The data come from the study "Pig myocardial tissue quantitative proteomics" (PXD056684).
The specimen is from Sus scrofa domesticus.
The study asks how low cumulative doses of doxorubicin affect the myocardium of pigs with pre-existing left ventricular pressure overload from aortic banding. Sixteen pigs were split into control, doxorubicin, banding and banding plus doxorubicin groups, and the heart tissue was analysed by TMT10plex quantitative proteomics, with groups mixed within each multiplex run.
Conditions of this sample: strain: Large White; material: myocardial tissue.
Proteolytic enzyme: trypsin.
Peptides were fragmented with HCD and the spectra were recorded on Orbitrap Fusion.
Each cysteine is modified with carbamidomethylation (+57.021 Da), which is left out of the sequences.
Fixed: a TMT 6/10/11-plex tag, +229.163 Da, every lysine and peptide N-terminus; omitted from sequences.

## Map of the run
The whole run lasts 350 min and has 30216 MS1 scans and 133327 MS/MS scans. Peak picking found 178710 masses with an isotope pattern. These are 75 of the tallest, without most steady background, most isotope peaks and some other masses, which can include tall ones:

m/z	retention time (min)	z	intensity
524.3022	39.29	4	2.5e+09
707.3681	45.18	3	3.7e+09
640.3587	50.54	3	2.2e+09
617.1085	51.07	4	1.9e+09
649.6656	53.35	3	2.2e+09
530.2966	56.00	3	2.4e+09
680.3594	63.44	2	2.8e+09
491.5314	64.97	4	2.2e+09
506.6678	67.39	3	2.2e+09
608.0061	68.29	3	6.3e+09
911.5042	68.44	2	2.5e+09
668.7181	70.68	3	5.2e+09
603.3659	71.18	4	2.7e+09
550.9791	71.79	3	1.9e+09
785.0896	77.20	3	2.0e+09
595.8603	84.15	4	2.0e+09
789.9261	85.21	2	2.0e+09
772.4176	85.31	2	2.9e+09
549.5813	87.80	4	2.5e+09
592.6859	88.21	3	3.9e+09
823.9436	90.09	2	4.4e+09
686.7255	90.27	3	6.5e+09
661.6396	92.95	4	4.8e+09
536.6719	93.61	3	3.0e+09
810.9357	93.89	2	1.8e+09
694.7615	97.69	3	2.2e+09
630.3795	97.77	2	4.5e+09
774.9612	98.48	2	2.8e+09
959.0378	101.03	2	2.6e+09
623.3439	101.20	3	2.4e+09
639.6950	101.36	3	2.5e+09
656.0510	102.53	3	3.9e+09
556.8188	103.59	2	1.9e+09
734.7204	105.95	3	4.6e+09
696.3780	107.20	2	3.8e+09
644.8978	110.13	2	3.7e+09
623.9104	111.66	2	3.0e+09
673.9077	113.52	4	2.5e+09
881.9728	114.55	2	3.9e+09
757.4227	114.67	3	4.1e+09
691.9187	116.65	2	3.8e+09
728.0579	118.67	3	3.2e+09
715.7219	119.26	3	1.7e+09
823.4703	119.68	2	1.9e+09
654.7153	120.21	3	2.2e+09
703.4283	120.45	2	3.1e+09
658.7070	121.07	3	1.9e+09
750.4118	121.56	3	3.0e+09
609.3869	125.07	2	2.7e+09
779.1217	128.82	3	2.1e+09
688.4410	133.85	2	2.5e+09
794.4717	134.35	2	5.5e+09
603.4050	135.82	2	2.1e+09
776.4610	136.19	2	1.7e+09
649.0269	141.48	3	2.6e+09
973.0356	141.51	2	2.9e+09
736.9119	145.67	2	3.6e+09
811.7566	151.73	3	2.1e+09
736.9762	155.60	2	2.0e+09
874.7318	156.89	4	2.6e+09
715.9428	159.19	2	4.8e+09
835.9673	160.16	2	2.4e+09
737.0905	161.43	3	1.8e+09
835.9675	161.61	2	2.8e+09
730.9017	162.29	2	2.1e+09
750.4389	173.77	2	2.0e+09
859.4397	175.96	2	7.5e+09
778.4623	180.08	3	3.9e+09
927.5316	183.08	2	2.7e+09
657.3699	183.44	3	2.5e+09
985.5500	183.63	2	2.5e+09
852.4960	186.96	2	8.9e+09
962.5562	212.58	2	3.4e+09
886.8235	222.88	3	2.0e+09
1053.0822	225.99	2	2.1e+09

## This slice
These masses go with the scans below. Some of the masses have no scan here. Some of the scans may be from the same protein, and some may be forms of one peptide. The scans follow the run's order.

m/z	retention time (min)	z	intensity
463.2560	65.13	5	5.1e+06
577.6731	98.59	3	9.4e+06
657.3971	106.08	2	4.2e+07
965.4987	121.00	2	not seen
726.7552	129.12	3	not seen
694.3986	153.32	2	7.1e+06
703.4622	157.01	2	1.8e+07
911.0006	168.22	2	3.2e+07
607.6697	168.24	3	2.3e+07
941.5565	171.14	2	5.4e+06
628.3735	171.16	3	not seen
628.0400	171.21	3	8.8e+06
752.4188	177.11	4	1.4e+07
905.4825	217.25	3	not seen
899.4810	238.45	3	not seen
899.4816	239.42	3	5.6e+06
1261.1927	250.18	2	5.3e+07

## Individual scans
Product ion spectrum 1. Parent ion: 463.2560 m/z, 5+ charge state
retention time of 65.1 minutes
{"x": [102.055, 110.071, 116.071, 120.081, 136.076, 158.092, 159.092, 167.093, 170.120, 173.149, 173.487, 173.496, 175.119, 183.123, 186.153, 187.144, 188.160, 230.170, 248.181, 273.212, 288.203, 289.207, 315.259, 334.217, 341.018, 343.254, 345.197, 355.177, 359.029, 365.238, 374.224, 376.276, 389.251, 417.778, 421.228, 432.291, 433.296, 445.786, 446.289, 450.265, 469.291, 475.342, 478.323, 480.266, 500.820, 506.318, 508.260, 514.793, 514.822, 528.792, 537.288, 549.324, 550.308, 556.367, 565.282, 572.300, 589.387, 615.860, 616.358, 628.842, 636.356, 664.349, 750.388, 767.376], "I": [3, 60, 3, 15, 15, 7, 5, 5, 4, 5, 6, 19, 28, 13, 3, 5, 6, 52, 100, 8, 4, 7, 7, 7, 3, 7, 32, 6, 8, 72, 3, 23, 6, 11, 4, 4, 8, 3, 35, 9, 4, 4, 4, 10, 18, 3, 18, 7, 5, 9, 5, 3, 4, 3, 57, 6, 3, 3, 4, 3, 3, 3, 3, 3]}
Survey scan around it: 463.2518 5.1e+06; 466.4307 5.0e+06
Assignment: no confident match

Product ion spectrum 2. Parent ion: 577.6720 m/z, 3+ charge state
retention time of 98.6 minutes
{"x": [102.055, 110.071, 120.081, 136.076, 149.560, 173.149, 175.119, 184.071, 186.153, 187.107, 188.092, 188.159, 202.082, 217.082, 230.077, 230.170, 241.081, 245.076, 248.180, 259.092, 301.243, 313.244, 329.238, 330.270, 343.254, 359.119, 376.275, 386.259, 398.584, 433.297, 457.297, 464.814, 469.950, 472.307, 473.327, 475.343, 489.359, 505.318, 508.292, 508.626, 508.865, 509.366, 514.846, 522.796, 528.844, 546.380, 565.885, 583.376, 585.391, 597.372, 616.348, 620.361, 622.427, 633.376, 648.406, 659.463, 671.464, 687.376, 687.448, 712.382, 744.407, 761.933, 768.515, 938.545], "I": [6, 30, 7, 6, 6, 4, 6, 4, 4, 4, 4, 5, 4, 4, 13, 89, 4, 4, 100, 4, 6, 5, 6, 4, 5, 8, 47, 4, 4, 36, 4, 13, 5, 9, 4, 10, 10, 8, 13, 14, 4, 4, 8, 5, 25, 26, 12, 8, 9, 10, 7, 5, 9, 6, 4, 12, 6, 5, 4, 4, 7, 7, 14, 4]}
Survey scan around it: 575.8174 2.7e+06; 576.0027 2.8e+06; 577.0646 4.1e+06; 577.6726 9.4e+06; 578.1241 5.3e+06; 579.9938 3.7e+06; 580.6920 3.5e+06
Assignment: LNEQASEQILK
Posterior probability: 0.90
Protein: Uncharacterized protein (A0A8D0YNH5)
Peak assignments: {"Imm-E": 102.055, "cleaved tag": 230.170, "b1": 343.254, "y1": 376.275, "b2": 457.297, "y2": 489.359}

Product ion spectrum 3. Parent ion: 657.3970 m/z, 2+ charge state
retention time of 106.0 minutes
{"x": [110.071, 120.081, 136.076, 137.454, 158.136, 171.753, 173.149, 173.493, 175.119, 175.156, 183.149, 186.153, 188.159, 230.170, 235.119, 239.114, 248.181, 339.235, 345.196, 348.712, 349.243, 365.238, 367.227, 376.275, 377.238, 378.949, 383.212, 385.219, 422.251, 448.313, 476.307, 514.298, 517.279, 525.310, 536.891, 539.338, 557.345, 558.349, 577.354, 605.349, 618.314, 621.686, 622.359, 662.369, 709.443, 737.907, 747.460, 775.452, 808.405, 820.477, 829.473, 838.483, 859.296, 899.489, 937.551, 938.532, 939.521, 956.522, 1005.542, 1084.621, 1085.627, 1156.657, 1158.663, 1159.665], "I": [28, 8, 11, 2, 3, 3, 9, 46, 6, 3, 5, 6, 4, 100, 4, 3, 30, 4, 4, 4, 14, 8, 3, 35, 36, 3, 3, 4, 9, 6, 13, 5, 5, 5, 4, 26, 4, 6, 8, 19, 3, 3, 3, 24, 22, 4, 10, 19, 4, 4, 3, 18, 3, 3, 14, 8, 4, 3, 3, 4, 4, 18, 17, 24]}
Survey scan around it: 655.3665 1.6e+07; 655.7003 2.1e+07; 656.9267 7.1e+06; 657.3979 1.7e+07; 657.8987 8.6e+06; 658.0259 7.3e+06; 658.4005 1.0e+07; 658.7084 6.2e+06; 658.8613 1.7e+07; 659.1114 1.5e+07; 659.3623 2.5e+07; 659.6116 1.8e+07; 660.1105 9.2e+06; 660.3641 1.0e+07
Assignment: FVEGIYK
Posterior probability: 0.95
Protein: Transthyretin (TTR, P50390)
Peak assignments: {"Imm-F": 120.081, "Imm-Y": 136.076, "cleaved tag": 230.170, "a1": 349.243, "y1": 376.275, "b1": 377.238, "a2": 448.313, "b2": 476.307, "y2": 539.338, "a3": 577.354, "b3": 605.349, "b4": 662.369, "y4": 709.443, "a5": 747.460, "b5": 775.452, "y5-H2O": 820.477, "y5": 838.483, "y6": 937.551}

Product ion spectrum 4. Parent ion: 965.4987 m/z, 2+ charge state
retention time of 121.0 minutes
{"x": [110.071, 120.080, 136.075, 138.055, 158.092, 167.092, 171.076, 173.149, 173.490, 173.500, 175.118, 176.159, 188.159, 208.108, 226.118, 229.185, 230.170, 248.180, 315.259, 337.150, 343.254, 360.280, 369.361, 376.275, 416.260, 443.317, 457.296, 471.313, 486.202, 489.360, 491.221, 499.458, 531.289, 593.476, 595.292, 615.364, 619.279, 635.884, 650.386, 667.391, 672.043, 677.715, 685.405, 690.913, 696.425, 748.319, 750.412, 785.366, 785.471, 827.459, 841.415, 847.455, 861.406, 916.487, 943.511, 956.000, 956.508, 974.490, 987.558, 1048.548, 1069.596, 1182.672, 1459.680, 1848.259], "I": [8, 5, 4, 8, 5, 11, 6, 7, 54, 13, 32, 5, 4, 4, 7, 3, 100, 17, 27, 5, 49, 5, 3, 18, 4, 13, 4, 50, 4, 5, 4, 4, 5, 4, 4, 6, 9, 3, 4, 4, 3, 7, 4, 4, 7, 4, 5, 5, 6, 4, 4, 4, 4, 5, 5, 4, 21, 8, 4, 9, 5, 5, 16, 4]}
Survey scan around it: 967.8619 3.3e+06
Assignment: IQPQMELLEQGSGDR
Posterior probability: 0.99
Protein: protein-ribulosamine 3-kinase (A0A8D0MWW2)
Peak assignments: {"y1-NH3": 158.092, "y1": 175.118, "cleaved tag": 230.170, "a1": 315.259, "b1": 343.254, "a2": 443.317, "b2": 471.313, "internal PQME": 486.202, "y5": 491.221, "y6": 619.279, "b4": 696.425, "y7": 748.319, "y14-H2O^2": 785.366, "b5": 827.459, "y8": 861.406, "b6": 956.508, "y9": 974.490, "b7": 1069.596, "b8": 1182.672, "y13": 1459.680}

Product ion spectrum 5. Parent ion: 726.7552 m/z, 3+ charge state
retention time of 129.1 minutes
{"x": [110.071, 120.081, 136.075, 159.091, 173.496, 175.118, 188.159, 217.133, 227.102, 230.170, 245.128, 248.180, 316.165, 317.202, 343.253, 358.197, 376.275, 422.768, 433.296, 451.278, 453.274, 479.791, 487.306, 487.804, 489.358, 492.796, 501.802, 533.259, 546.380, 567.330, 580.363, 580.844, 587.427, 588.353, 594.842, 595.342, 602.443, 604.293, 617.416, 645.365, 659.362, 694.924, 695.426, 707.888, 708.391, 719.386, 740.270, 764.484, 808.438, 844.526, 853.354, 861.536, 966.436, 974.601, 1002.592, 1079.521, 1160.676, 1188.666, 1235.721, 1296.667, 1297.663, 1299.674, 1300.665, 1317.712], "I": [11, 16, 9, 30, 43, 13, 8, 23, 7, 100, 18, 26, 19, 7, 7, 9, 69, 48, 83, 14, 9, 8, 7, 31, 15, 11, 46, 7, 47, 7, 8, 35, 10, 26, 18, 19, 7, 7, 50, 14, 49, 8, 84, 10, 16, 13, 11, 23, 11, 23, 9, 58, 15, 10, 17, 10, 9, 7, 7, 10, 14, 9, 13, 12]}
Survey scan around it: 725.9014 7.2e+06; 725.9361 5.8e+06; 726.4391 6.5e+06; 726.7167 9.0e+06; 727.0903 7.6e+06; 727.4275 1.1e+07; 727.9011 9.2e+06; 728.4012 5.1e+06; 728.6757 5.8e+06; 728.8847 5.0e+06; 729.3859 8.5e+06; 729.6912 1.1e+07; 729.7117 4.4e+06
Assignment: KAADGTWEPFALGK
Posterior probability: 0.99
Protein: Transthyretin (TTR, P50390)
Peak assignments: {"Imm-F": 120.081, "Imm-W": 159.091, "internal PF-CO": 217.133, "internal EP": 227.102, "cleaved tag": 230.170, "internal PF": 245.128, "internal PFA": 316.165, "y1": 376.275, "b4^2": 422.768, "y2": 433.296, "b5^2": 451.278, "b6-H2O^2": 492.796, "b6^2": 501.802, "y3": 546.380, "b1": 587.427, "b7^2": 594.842, "b7^2 iso1": 595.342, "y4": 617.416, "b8^2": 659.362, "b9^2": 707.888, "b9^2 iso1": 708.391, "y5": 764.484, "b4": 844.526, "y6": 861.536, "a6": 974.601, "b6": 1002.592, "a7": 1160.676, "b7": 1188.666, "b8": 1317.712}

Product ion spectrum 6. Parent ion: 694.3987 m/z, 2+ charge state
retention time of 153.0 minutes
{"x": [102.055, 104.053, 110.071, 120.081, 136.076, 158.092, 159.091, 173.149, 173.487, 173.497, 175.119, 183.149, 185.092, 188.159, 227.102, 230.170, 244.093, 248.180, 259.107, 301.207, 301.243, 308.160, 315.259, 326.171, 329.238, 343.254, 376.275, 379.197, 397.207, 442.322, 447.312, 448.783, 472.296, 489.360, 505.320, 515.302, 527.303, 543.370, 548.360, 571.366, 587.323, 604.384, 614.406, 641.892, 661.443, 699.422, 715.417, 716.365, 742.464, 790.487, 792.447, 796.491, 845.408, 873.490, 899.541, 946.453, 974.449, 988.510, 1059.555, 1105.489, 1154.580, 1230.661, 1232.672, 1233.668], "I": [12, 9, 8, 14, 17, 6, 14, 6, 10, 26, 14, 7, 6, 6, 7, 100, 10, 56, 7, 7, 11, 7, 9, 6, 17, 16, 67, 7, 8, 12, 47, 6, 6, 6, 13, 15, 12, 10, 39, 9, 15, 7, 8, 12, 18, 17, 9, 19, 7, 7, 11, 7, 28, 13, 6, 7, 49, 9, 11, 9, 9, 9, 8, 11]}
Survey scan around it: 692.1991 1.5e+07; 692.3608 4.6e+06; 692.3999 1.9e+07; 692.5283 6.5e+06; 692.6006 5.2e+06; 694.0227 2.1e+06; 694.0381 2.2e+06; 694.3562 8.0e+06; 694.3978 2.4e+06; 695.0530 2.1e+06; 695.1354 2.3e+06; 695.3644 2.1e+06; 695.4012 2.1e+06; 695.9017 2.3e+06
Assignment: VADISLAAWGR
Posterior probability: 0.90
Protein: Adenosylhomocysteinase (AHCY, Q710C4)
Peak assignments: {"y1-NH3": 158.092, "Imm-W": 159.091, "y1": 175.119, "cleaved tag": 230.170, "a1": 301.243, "b1": 329.238, "b3": 515.302, "b5": 715.417, "y8": 873.490, "b7": 899.541, "y9": 988.510, "y10": 1059.555}
Apparently also in the isolation window: LEDEEEMNAELTAK [z=3] - y1 376.275, y2 447.312, b2 472.296, y3 548.360, b3 587.323, y4 661.443, b4 716.365, y5 790.487, b5 845.408, b6 974.449, b7 1105.489

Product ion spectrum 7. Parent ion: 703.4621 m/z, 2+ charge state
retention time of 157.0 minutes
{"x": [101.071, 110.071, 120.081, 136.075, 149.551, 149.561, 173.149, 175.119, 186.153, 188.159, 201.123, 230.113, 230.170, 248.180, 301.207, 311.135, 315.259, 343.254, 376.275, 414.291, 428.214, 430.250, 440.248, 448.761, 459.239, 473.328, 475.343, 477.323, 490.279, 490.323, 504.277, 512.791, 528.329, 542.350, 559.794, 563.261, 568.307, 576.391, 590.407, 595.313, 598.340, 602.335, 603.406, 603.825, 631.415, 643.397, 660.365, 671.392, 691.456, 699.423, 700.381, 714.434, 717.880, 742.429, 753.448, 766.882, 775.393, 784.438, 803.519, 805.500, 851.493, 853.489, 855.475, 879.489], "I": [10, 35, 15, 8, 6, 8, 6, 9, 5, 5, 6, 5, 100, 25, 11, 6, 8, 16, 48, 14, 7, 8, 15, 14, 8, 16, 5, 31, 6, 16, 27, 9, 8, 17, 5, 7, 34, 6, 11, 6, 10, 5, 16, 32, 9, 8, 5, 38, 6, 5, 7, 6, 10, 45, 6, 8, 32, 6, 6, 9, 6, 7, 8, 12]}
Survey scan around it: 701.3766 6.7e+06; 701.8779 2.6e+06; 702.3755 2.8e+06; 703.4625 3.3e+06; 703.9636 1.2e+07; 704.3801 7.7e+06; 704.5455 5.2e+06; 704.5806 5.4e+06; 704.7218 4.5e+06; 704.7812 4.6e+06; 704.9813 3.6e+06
Assignment: LFLVQTVK
Posterior probability: 0.99
Protein: Latexin (LXN, A0A8D1I9F1)
Peak assignments: {"Imm-Q": 101.071, "Imm-F": 120.081, "cleaved tag": 230.170, "a1": 315.259, "b1": 343.254, "y1": 376.275, "y2": 475.343, "b2": 490.323, "y3": 576.391, "b3": 603.406, "y5": 803.519}

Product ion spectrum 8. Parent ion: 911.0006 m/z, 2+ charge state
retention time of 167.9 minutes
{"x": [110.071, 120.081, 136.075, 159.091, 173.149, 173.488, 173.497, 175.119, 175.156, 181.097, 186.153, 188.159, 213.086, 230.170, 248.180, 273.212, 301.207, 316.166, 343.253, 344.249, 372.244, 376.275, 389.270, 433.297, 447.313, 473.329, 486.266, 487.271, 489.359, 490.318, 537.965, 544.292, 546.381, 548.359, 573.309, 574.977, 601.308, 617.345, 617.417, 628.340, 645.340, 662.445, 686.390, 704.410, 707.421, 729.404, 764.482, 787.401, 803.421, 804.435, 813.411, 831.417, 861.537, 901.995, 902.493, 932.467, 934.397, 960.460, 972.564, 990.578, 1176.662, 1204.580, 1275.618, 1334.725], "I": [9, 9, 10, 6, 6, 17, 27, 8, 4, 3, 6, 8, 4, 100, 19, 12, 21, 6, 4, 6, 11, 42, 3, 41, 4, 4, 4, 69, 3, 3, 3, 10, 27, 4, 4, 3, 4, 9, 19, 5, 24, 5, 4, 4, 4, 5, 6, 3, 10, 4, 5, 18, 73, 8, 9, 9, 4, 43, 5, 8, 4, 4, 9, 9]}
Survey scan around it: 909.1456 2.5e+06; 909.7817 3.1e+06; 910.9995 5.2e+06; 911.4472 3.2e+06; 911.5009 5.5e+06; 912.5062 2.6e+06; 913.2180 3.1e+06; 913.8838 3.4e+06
Against scan 5, the neutral mass is about 357.26 Da lighter. The peaks in common include that scan's y1, y2, y3, y4, y5 and y6. Shifted by that mass: scan 5's b4 to 487.271 (b3 here), b6 to 645.340 (b5 here), b7 to 831.417 (b6 here), b8 to 960.460 (b7 here).
Assignment: AADGTWEPFALGK
Posterior probability: 0.99
Protein: Transthyretin (TTR, P50390)
Peak assignments: {"Imm-F": 120.081, "Imm-W": 159.091, "cleaved tag": 230.170, "a1": 273.212, "b1": 301.207, "internal PFA": 316.166, "a2": 344.249, "b2": 372.244, "y1": 376.275, "y2": 433.297, "b3": 487.271, "b4": 544.292, "y3": 546.381, "a5": 617.345, "y4": 617.417, "b5": 645.340, "y5": 764.482, "a6": 803.421, "b6-H2O": 813.411, "b6": 831.417, "y6": 861.537, "prec-H2O^2": 901.995, "prec-NH3^2": 902.493, "a7": 932.467, "b7": 960.460, "y7-H2O": 972.564, "y7": 990.578, "y8": 1176.662, "b9": 1204.580, "b10": 1275.618, "y10": 1334.725}

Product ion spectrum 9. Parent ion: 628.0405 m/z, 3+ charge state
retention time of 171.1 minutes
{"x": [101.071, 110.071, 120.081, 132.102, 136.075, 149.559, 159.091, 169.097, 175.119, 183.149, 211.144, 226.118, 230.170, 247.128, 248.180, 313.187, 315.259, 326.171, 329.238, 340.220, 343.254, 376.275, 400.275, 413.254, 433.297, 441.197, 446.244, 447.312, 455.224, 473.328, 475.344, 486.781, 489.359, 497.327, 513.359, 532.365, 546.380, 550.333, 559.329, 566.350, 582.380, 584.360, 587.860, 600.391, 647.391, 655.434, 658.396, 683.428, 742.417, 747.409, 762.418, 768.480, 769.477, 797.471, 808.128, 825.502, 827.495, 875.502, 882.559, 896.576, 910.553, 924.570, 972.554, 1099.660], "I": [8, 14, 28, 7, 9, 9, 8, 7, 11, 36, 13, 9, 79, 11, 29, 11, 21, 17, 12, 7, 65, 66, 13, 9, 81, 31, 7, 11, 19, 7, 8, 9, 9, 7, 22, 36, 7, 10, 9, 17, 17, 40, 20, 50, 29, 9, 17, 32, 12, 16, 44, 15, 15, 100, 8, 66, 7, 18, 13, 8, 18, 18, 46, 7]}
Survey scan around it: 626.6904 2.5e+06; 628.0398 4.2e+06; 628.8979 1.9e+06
Assignment: IPGSVNIPLDDVGK
Posterior probability: 0.99
Protein: Sulfurtransferase (TSTD3, A0A4X1VIK4)
Peak assignments: {"internal IP-CO": 183.149, "internal IP": 211.144, "cleaved tag": 230.170, "a1": 315.259, "internal PLD": 326.171, "b1": 343.254, "y1": 376.275, "y2": 433.297, "internal PLDD": 441.197, "internal PGSVN": 455.224, "y7^2": 486.781, "b3": 497.327, "y3": 532.365, "b4-H2O": 566.350, "b4": 584.360, "y4": 647.391, "a5": 655.434, "b5": 683.428, "y5": 762.418, "a6": 769.477, "b6": 797.471, "y6": 875.502, "a7": 882.559, "b7": 910.553, "y7": 972.554}

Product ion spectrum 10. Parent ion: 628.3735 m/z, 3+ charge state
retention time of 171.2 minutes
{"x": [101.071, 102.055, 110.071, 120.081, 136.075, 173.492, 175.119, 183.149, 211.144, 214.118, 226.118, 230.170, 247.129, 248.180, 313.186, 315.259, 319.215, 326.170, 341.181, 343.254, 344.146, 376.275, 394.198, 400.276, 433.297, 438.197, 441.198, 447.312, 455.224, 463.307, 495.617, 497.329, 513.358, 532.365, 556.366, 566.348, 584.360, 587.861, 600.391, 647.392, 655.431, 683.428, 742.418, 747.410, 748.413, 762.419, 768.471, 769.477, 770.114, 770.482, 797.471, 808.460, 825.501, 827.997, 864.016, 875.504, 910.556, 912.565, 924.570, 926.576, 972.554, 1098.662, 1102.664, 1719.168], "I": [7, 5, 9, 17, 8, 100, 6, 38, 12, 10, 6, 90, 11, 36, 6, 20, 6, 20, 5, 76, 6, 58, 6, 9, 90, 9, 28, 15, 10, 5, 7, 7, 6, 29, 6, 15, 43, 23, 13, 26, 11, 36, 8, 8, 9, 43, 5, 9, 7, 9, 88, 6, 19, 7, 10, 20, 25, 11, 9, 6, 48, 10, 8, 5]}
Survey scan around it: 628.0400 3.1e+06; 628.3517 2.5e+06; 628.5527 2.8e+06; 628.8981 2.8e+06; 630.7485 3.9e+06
Assignment: IPGSVNIPLDDVGK at M+1
Posterior probability: 0.99
Protein: Sulfurtransferase (TSTD3, A0A4X1VIK4)
Peak assignments: {"internal IP-CO": 183.149, "internal IP": 211.144, "internal VN": 214.118, "cleaved tag": 230.170, "a1": 315.259, "internal PLD": 326.170, "internal PGSV": 341.181, "b1": 343.254, "internal LDD": 344.146, "y1": 376.275, "y2": 433.297, "internal PLDD": 441.198, "internal PGSVN": 455.224, "b3": 497.329, "y3": 532.365, "a4": 556.366, "b4-H2O": 566.348, "b4": 584.360, "y4": 647.392, "a5": 655.431, "b5": 683.428, "y5": 762.419, "a6": 769.477, "a6 iso1": 770.482, "b6": 797.471, "y6": 875.504, "b7": 910.556, "y7": 972.554}

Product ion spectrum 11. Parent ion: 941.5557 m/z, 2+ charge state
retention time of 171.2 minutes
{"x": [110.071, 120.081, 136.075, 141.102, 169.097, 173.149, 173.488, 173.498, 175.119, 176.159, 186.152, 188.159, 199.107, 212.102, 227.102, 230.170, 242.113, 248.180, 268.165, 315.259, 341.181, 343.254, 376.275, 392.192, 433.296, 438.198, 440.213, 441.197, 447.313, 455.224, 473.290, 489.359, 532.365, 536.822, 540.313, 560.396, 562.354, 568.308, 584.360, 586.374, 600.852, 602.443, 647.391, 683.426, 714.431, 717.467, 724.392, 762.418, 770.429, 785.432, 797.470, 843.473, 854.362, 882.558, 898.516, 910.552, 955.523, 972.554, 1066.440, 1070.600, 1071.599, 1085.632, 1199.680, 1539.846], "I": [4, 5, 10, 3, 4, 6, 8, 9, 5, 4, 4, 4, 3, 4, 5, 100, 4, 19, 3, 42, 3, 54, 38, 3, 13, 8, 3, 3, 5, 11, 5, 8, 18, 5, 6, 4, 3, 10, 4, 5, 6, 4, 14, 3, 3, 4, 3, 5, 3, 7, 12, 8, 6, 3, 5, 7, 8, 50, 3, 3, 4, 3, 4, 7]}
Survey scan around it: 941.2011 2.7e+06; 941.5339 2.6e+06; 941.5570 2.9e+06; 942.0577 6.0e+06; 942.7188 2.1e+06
Same neutral mass as scan 9, in a different charge state and at about the same time. Shared peaks include scan 9's b6, b7, y1, y2, y3, y4, y5 and y7.
Assignment: IPGSVNIPLDDVGK
Posterior probability: 0.99
Protein: Sulfurtransferase (TSTD3, A0A4X1VIK4)
Peak assignments: {"cleaved tag": 230.170, "internal PGS": 242.113, "a1": 315.259, "internal PGSV": 341.181, "b1": 343.254, "y1": 376.275, "y2": 433.296, "internal PLDD": 441.197, "internal PGSVN": 455.224, "y3": 532.365, "internal PGSVNI": 568.308, "b4": 584.360, "y4": 647.391, "b5": 683.426, "y5": 762.418, "y13^2": 770.429, "b6": 797.470, "a7": 882.558, "b7": 910.552, "y7-NH3": 955.523, "y7": 972.554, "y8": 1085.632, "y9": 1199.680, "y13": 1539.846}

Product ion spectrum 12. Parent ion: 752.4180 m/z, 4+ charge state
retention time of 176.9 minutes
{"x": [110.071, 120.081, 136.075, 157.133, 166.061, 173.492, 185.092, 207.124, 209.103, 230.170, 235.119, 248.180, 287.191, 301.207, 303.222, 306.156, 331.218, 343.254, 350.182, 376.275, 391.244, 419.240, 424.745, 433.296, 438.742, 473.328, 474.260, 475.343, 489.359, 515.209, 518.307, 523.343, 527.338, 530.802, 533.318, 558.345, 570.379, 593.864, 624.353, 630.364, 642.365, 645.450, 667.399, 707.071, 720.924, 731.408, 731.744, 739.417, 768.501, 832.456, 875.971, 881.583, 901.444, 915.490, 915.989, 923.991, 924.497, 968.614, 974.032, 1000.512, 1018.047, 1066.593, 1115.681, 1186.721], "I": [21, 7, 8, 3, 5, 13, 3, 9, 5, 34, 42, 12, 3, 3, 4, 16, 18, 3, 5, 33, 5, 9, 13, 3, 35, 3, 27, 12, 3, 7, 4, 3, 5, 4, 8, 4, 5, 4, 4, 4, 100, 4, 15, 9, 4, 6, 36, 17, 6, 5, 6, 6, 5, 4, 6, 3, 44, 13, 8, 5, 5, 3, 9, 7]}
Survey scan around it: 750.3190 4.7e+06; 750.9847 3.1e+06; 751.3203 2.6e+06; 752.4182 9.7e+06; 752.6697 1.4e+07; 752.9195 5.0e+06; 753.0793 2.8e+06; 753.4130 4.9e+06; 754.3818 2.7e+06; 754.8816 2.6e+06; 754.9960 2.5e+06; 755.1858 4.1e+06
Assignment: unassigned

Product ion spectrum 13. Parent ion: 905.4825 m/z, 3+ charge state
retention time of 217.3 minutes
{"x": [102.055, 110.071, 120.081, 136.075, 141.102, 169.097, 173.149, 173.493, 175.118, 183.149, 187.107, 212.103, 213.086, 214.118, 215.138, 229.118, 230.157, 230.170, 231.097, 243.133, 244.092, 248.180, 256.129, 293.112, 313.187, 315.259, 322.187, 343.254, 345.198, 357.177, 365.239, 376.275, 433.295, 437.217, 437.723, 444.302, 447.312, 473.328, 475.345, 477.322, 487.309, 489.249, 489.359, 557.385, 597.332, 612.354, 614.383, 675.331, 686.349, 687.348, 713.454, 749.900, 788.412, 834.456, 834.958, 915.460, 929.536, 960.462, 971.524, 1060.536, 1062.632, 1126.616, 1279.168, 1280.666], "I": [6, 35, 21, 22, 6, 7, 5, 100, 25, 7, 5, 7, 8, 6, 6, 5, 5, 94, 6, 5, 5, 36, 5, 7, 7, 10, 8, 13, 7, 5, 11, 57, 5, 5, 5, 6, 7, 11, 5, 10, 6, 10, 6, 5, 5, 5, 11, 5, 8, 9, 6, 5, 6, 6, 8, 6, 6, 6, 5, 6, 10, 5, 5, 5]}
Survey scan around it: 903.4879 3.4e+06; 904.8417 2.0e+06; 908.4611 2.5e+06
Assignment: DGPLNM[Oxidation]ILDDGGDLTNLVHTK at M+2
Posterior probability: 0.85
Other contenders: something else (0.15)
Protein: Adenosylhomocysteinase (AHCY, Q710C4)
Peak assignments: {"Imm-H": 110.071, "y2-H2O^2": 230.157, "cleaved tag": 230.170, "b1": 345.198, "y1": 376.275, "y2": 477.322, "b4": 612.354, "y3": 614.383, "y4": 713.454, "y12^2": 749.900}

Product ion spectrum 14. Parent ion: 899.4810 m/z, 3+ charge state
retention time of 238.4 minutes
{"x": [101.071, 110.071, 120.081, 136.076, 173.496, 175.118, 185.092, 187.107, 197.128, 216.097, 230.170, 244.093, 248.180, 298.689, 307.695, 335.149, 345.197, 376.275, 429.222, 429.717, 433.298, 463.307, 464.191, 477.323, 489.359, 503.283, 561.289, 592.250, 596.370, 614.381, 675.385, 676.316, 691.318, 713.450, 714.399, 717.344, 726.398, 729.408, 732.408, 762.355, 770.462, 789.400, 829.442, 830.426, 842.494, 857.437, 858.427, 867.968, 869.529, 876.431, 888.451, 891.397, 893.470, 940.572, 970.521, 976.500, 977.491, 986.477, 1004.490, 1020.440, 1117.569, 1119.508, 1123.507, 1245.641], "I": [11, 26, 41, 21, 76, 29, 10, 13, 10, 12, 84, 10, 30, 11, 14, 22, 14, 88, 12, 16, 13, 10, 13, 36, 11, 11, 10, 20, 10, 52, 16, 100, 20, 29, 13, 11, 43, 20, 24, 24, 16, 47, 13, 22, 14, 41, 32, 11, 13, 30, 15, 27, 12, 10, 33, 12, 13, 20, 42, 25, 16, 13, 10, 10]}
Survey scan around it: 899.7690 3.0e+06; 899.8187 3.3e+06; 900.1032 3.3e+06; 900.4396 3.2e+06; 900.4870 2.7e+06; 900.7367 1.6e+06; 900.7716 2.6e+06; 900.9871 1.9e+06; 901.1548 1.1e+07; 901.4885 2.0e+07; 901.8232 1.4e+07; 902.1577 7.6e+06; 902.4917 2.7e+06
Assignment: DGPLNMILDDGGDLTNLVHTK
Posterior probability: 0.90
Protein: Adenosylhomocysteinase (AHCY, Q710C4)
Peak assignments: {"Imm-H": 110.071, "cleaved tag": 230.170, "y3-H2O^2": 298.689, "y3^2": 307.695, "b1": 345.197, "y1": 376.275, "y2": 477.323, "y3-H2O": 596.370, "y3": 614.381, "y4": 713.450, "b5": 726.398, "a6": 829.442, "b6": 857.437, "prec-H2O^3": 893.470, "y6": 940.572, "b7": 970.521}

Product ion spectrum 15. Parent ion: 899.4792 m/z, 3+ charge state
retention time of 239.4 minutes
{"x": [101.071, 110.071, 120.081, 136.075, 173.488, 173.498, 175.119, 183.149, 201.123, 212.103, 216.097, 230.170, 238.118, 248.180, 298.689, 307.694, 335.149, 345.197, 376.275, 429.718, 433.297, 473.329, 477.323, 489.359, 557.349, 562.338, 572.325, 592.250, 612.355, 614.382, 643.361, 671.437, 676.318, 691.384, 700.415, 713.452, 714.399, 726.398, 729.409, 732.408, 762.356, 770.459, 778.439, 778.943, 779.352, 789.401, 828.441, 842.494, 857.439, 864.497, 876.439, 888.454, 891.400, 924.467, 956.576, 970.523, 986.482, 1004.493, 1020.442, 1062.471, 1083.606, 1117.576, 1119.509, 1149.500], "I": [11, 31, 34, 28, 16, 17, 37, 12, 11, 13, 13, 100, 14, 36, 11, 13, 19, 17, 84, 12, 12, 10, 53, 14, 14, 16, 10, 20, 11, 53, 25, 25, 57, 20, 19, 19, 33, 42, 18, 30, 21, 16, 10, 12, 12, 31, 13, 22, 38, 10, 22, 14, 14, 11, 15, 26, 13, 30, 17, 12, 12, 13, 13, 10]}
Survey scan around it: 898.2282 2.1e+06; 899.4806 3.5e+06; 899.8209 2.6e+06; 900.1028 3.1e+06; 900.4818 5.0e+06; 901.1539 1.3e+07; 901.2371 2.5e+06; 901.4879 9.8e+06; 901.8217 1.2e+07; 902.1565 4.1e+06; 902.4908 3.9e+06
The same precursor as scan 14. The peaks in common include that scan's b5, b6, b7, y1, y2, y3, y3^2 and y4.
Assignment: DGPLNMILDDGGDLTNLVHTK
Posterior probability: 0.99
Protein: Adenosylhomocysteinase (AHCY, Q710C4)
Peak assignments: {"Imm-H": 110.071, "cleaved tag": 230.170, "y3-H2O^2": 298.689, "y3^2": 307.694, "b1": 345.197, "y1": 376.275, "y2": 477.323, "b4": 612.355, "y3": 614.382, "y4": 713.452, "b5": 726.398, "b6": 857.439, "b7": 970.523, "b8": 1083.606}

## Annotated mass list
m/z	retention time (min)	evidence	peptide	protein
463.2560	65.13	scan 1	no label	-
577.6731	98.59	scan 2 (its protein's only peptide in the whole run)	LNEQASEQILK	Uncharacterized protein (A0A8D0YNH5) (rests on one peptide)
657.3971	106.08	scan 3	FVEGIYK	TTR
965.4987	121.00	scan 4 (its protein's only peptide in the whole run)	IQPQMELLEQGSGDR	protein-ribulosamine 3-kinase (A0A8D0MWW2) (rests on one peptide)
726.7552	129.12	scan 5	KAADGTWEPFALGK	TTR
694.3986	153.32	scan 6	VADISLAAWGR	AHCY
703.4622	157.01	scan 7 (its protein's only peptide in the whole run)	LFLVQTVK	LXN (rests on one peptide)
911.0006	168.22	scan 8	AADGTWEPFALGK	TTR
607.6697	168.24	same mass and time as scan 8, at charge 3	AADGTWEPFALGK	TTR
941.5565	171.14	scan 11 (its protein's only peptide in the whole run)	IPGSVNIPLDDVGK	TSTD3 (rests on one peptide)
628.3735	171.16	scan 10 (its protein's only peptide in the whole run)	IPGSVNIPLDDVGK at M+1	TSTD3 (rests on one peptide)
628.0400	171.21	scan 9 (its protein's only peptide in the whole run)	IPGSVNIPLDDVGK	TSTD3 (rests on one peptide)
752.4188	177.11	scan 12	no label	-
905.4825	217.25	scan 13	DGPLNM[Oxidation]ILDDGGDLTNLVHTK at M+2	AHCY
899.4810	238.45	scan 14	DGPLNMILDDGGDLTNLVHTK	AHCY
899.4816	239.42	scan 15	DGPLNMILDDGGDLTNLVHTK	AHCY
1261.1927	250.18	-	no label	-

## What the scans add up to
- Scans 3, 5 and 8: 3 peptides of Transthyretin (TTR, P50390). These scans cover residues 55-68 and 84-90 of its 150 residues.
- Scans 6, 13, 14 and 15: 2 peptides of Adenosylhomocysteinase (AHCY, Q710C4). These scans cover residues 9-19 and 122-142 of its 432 residues.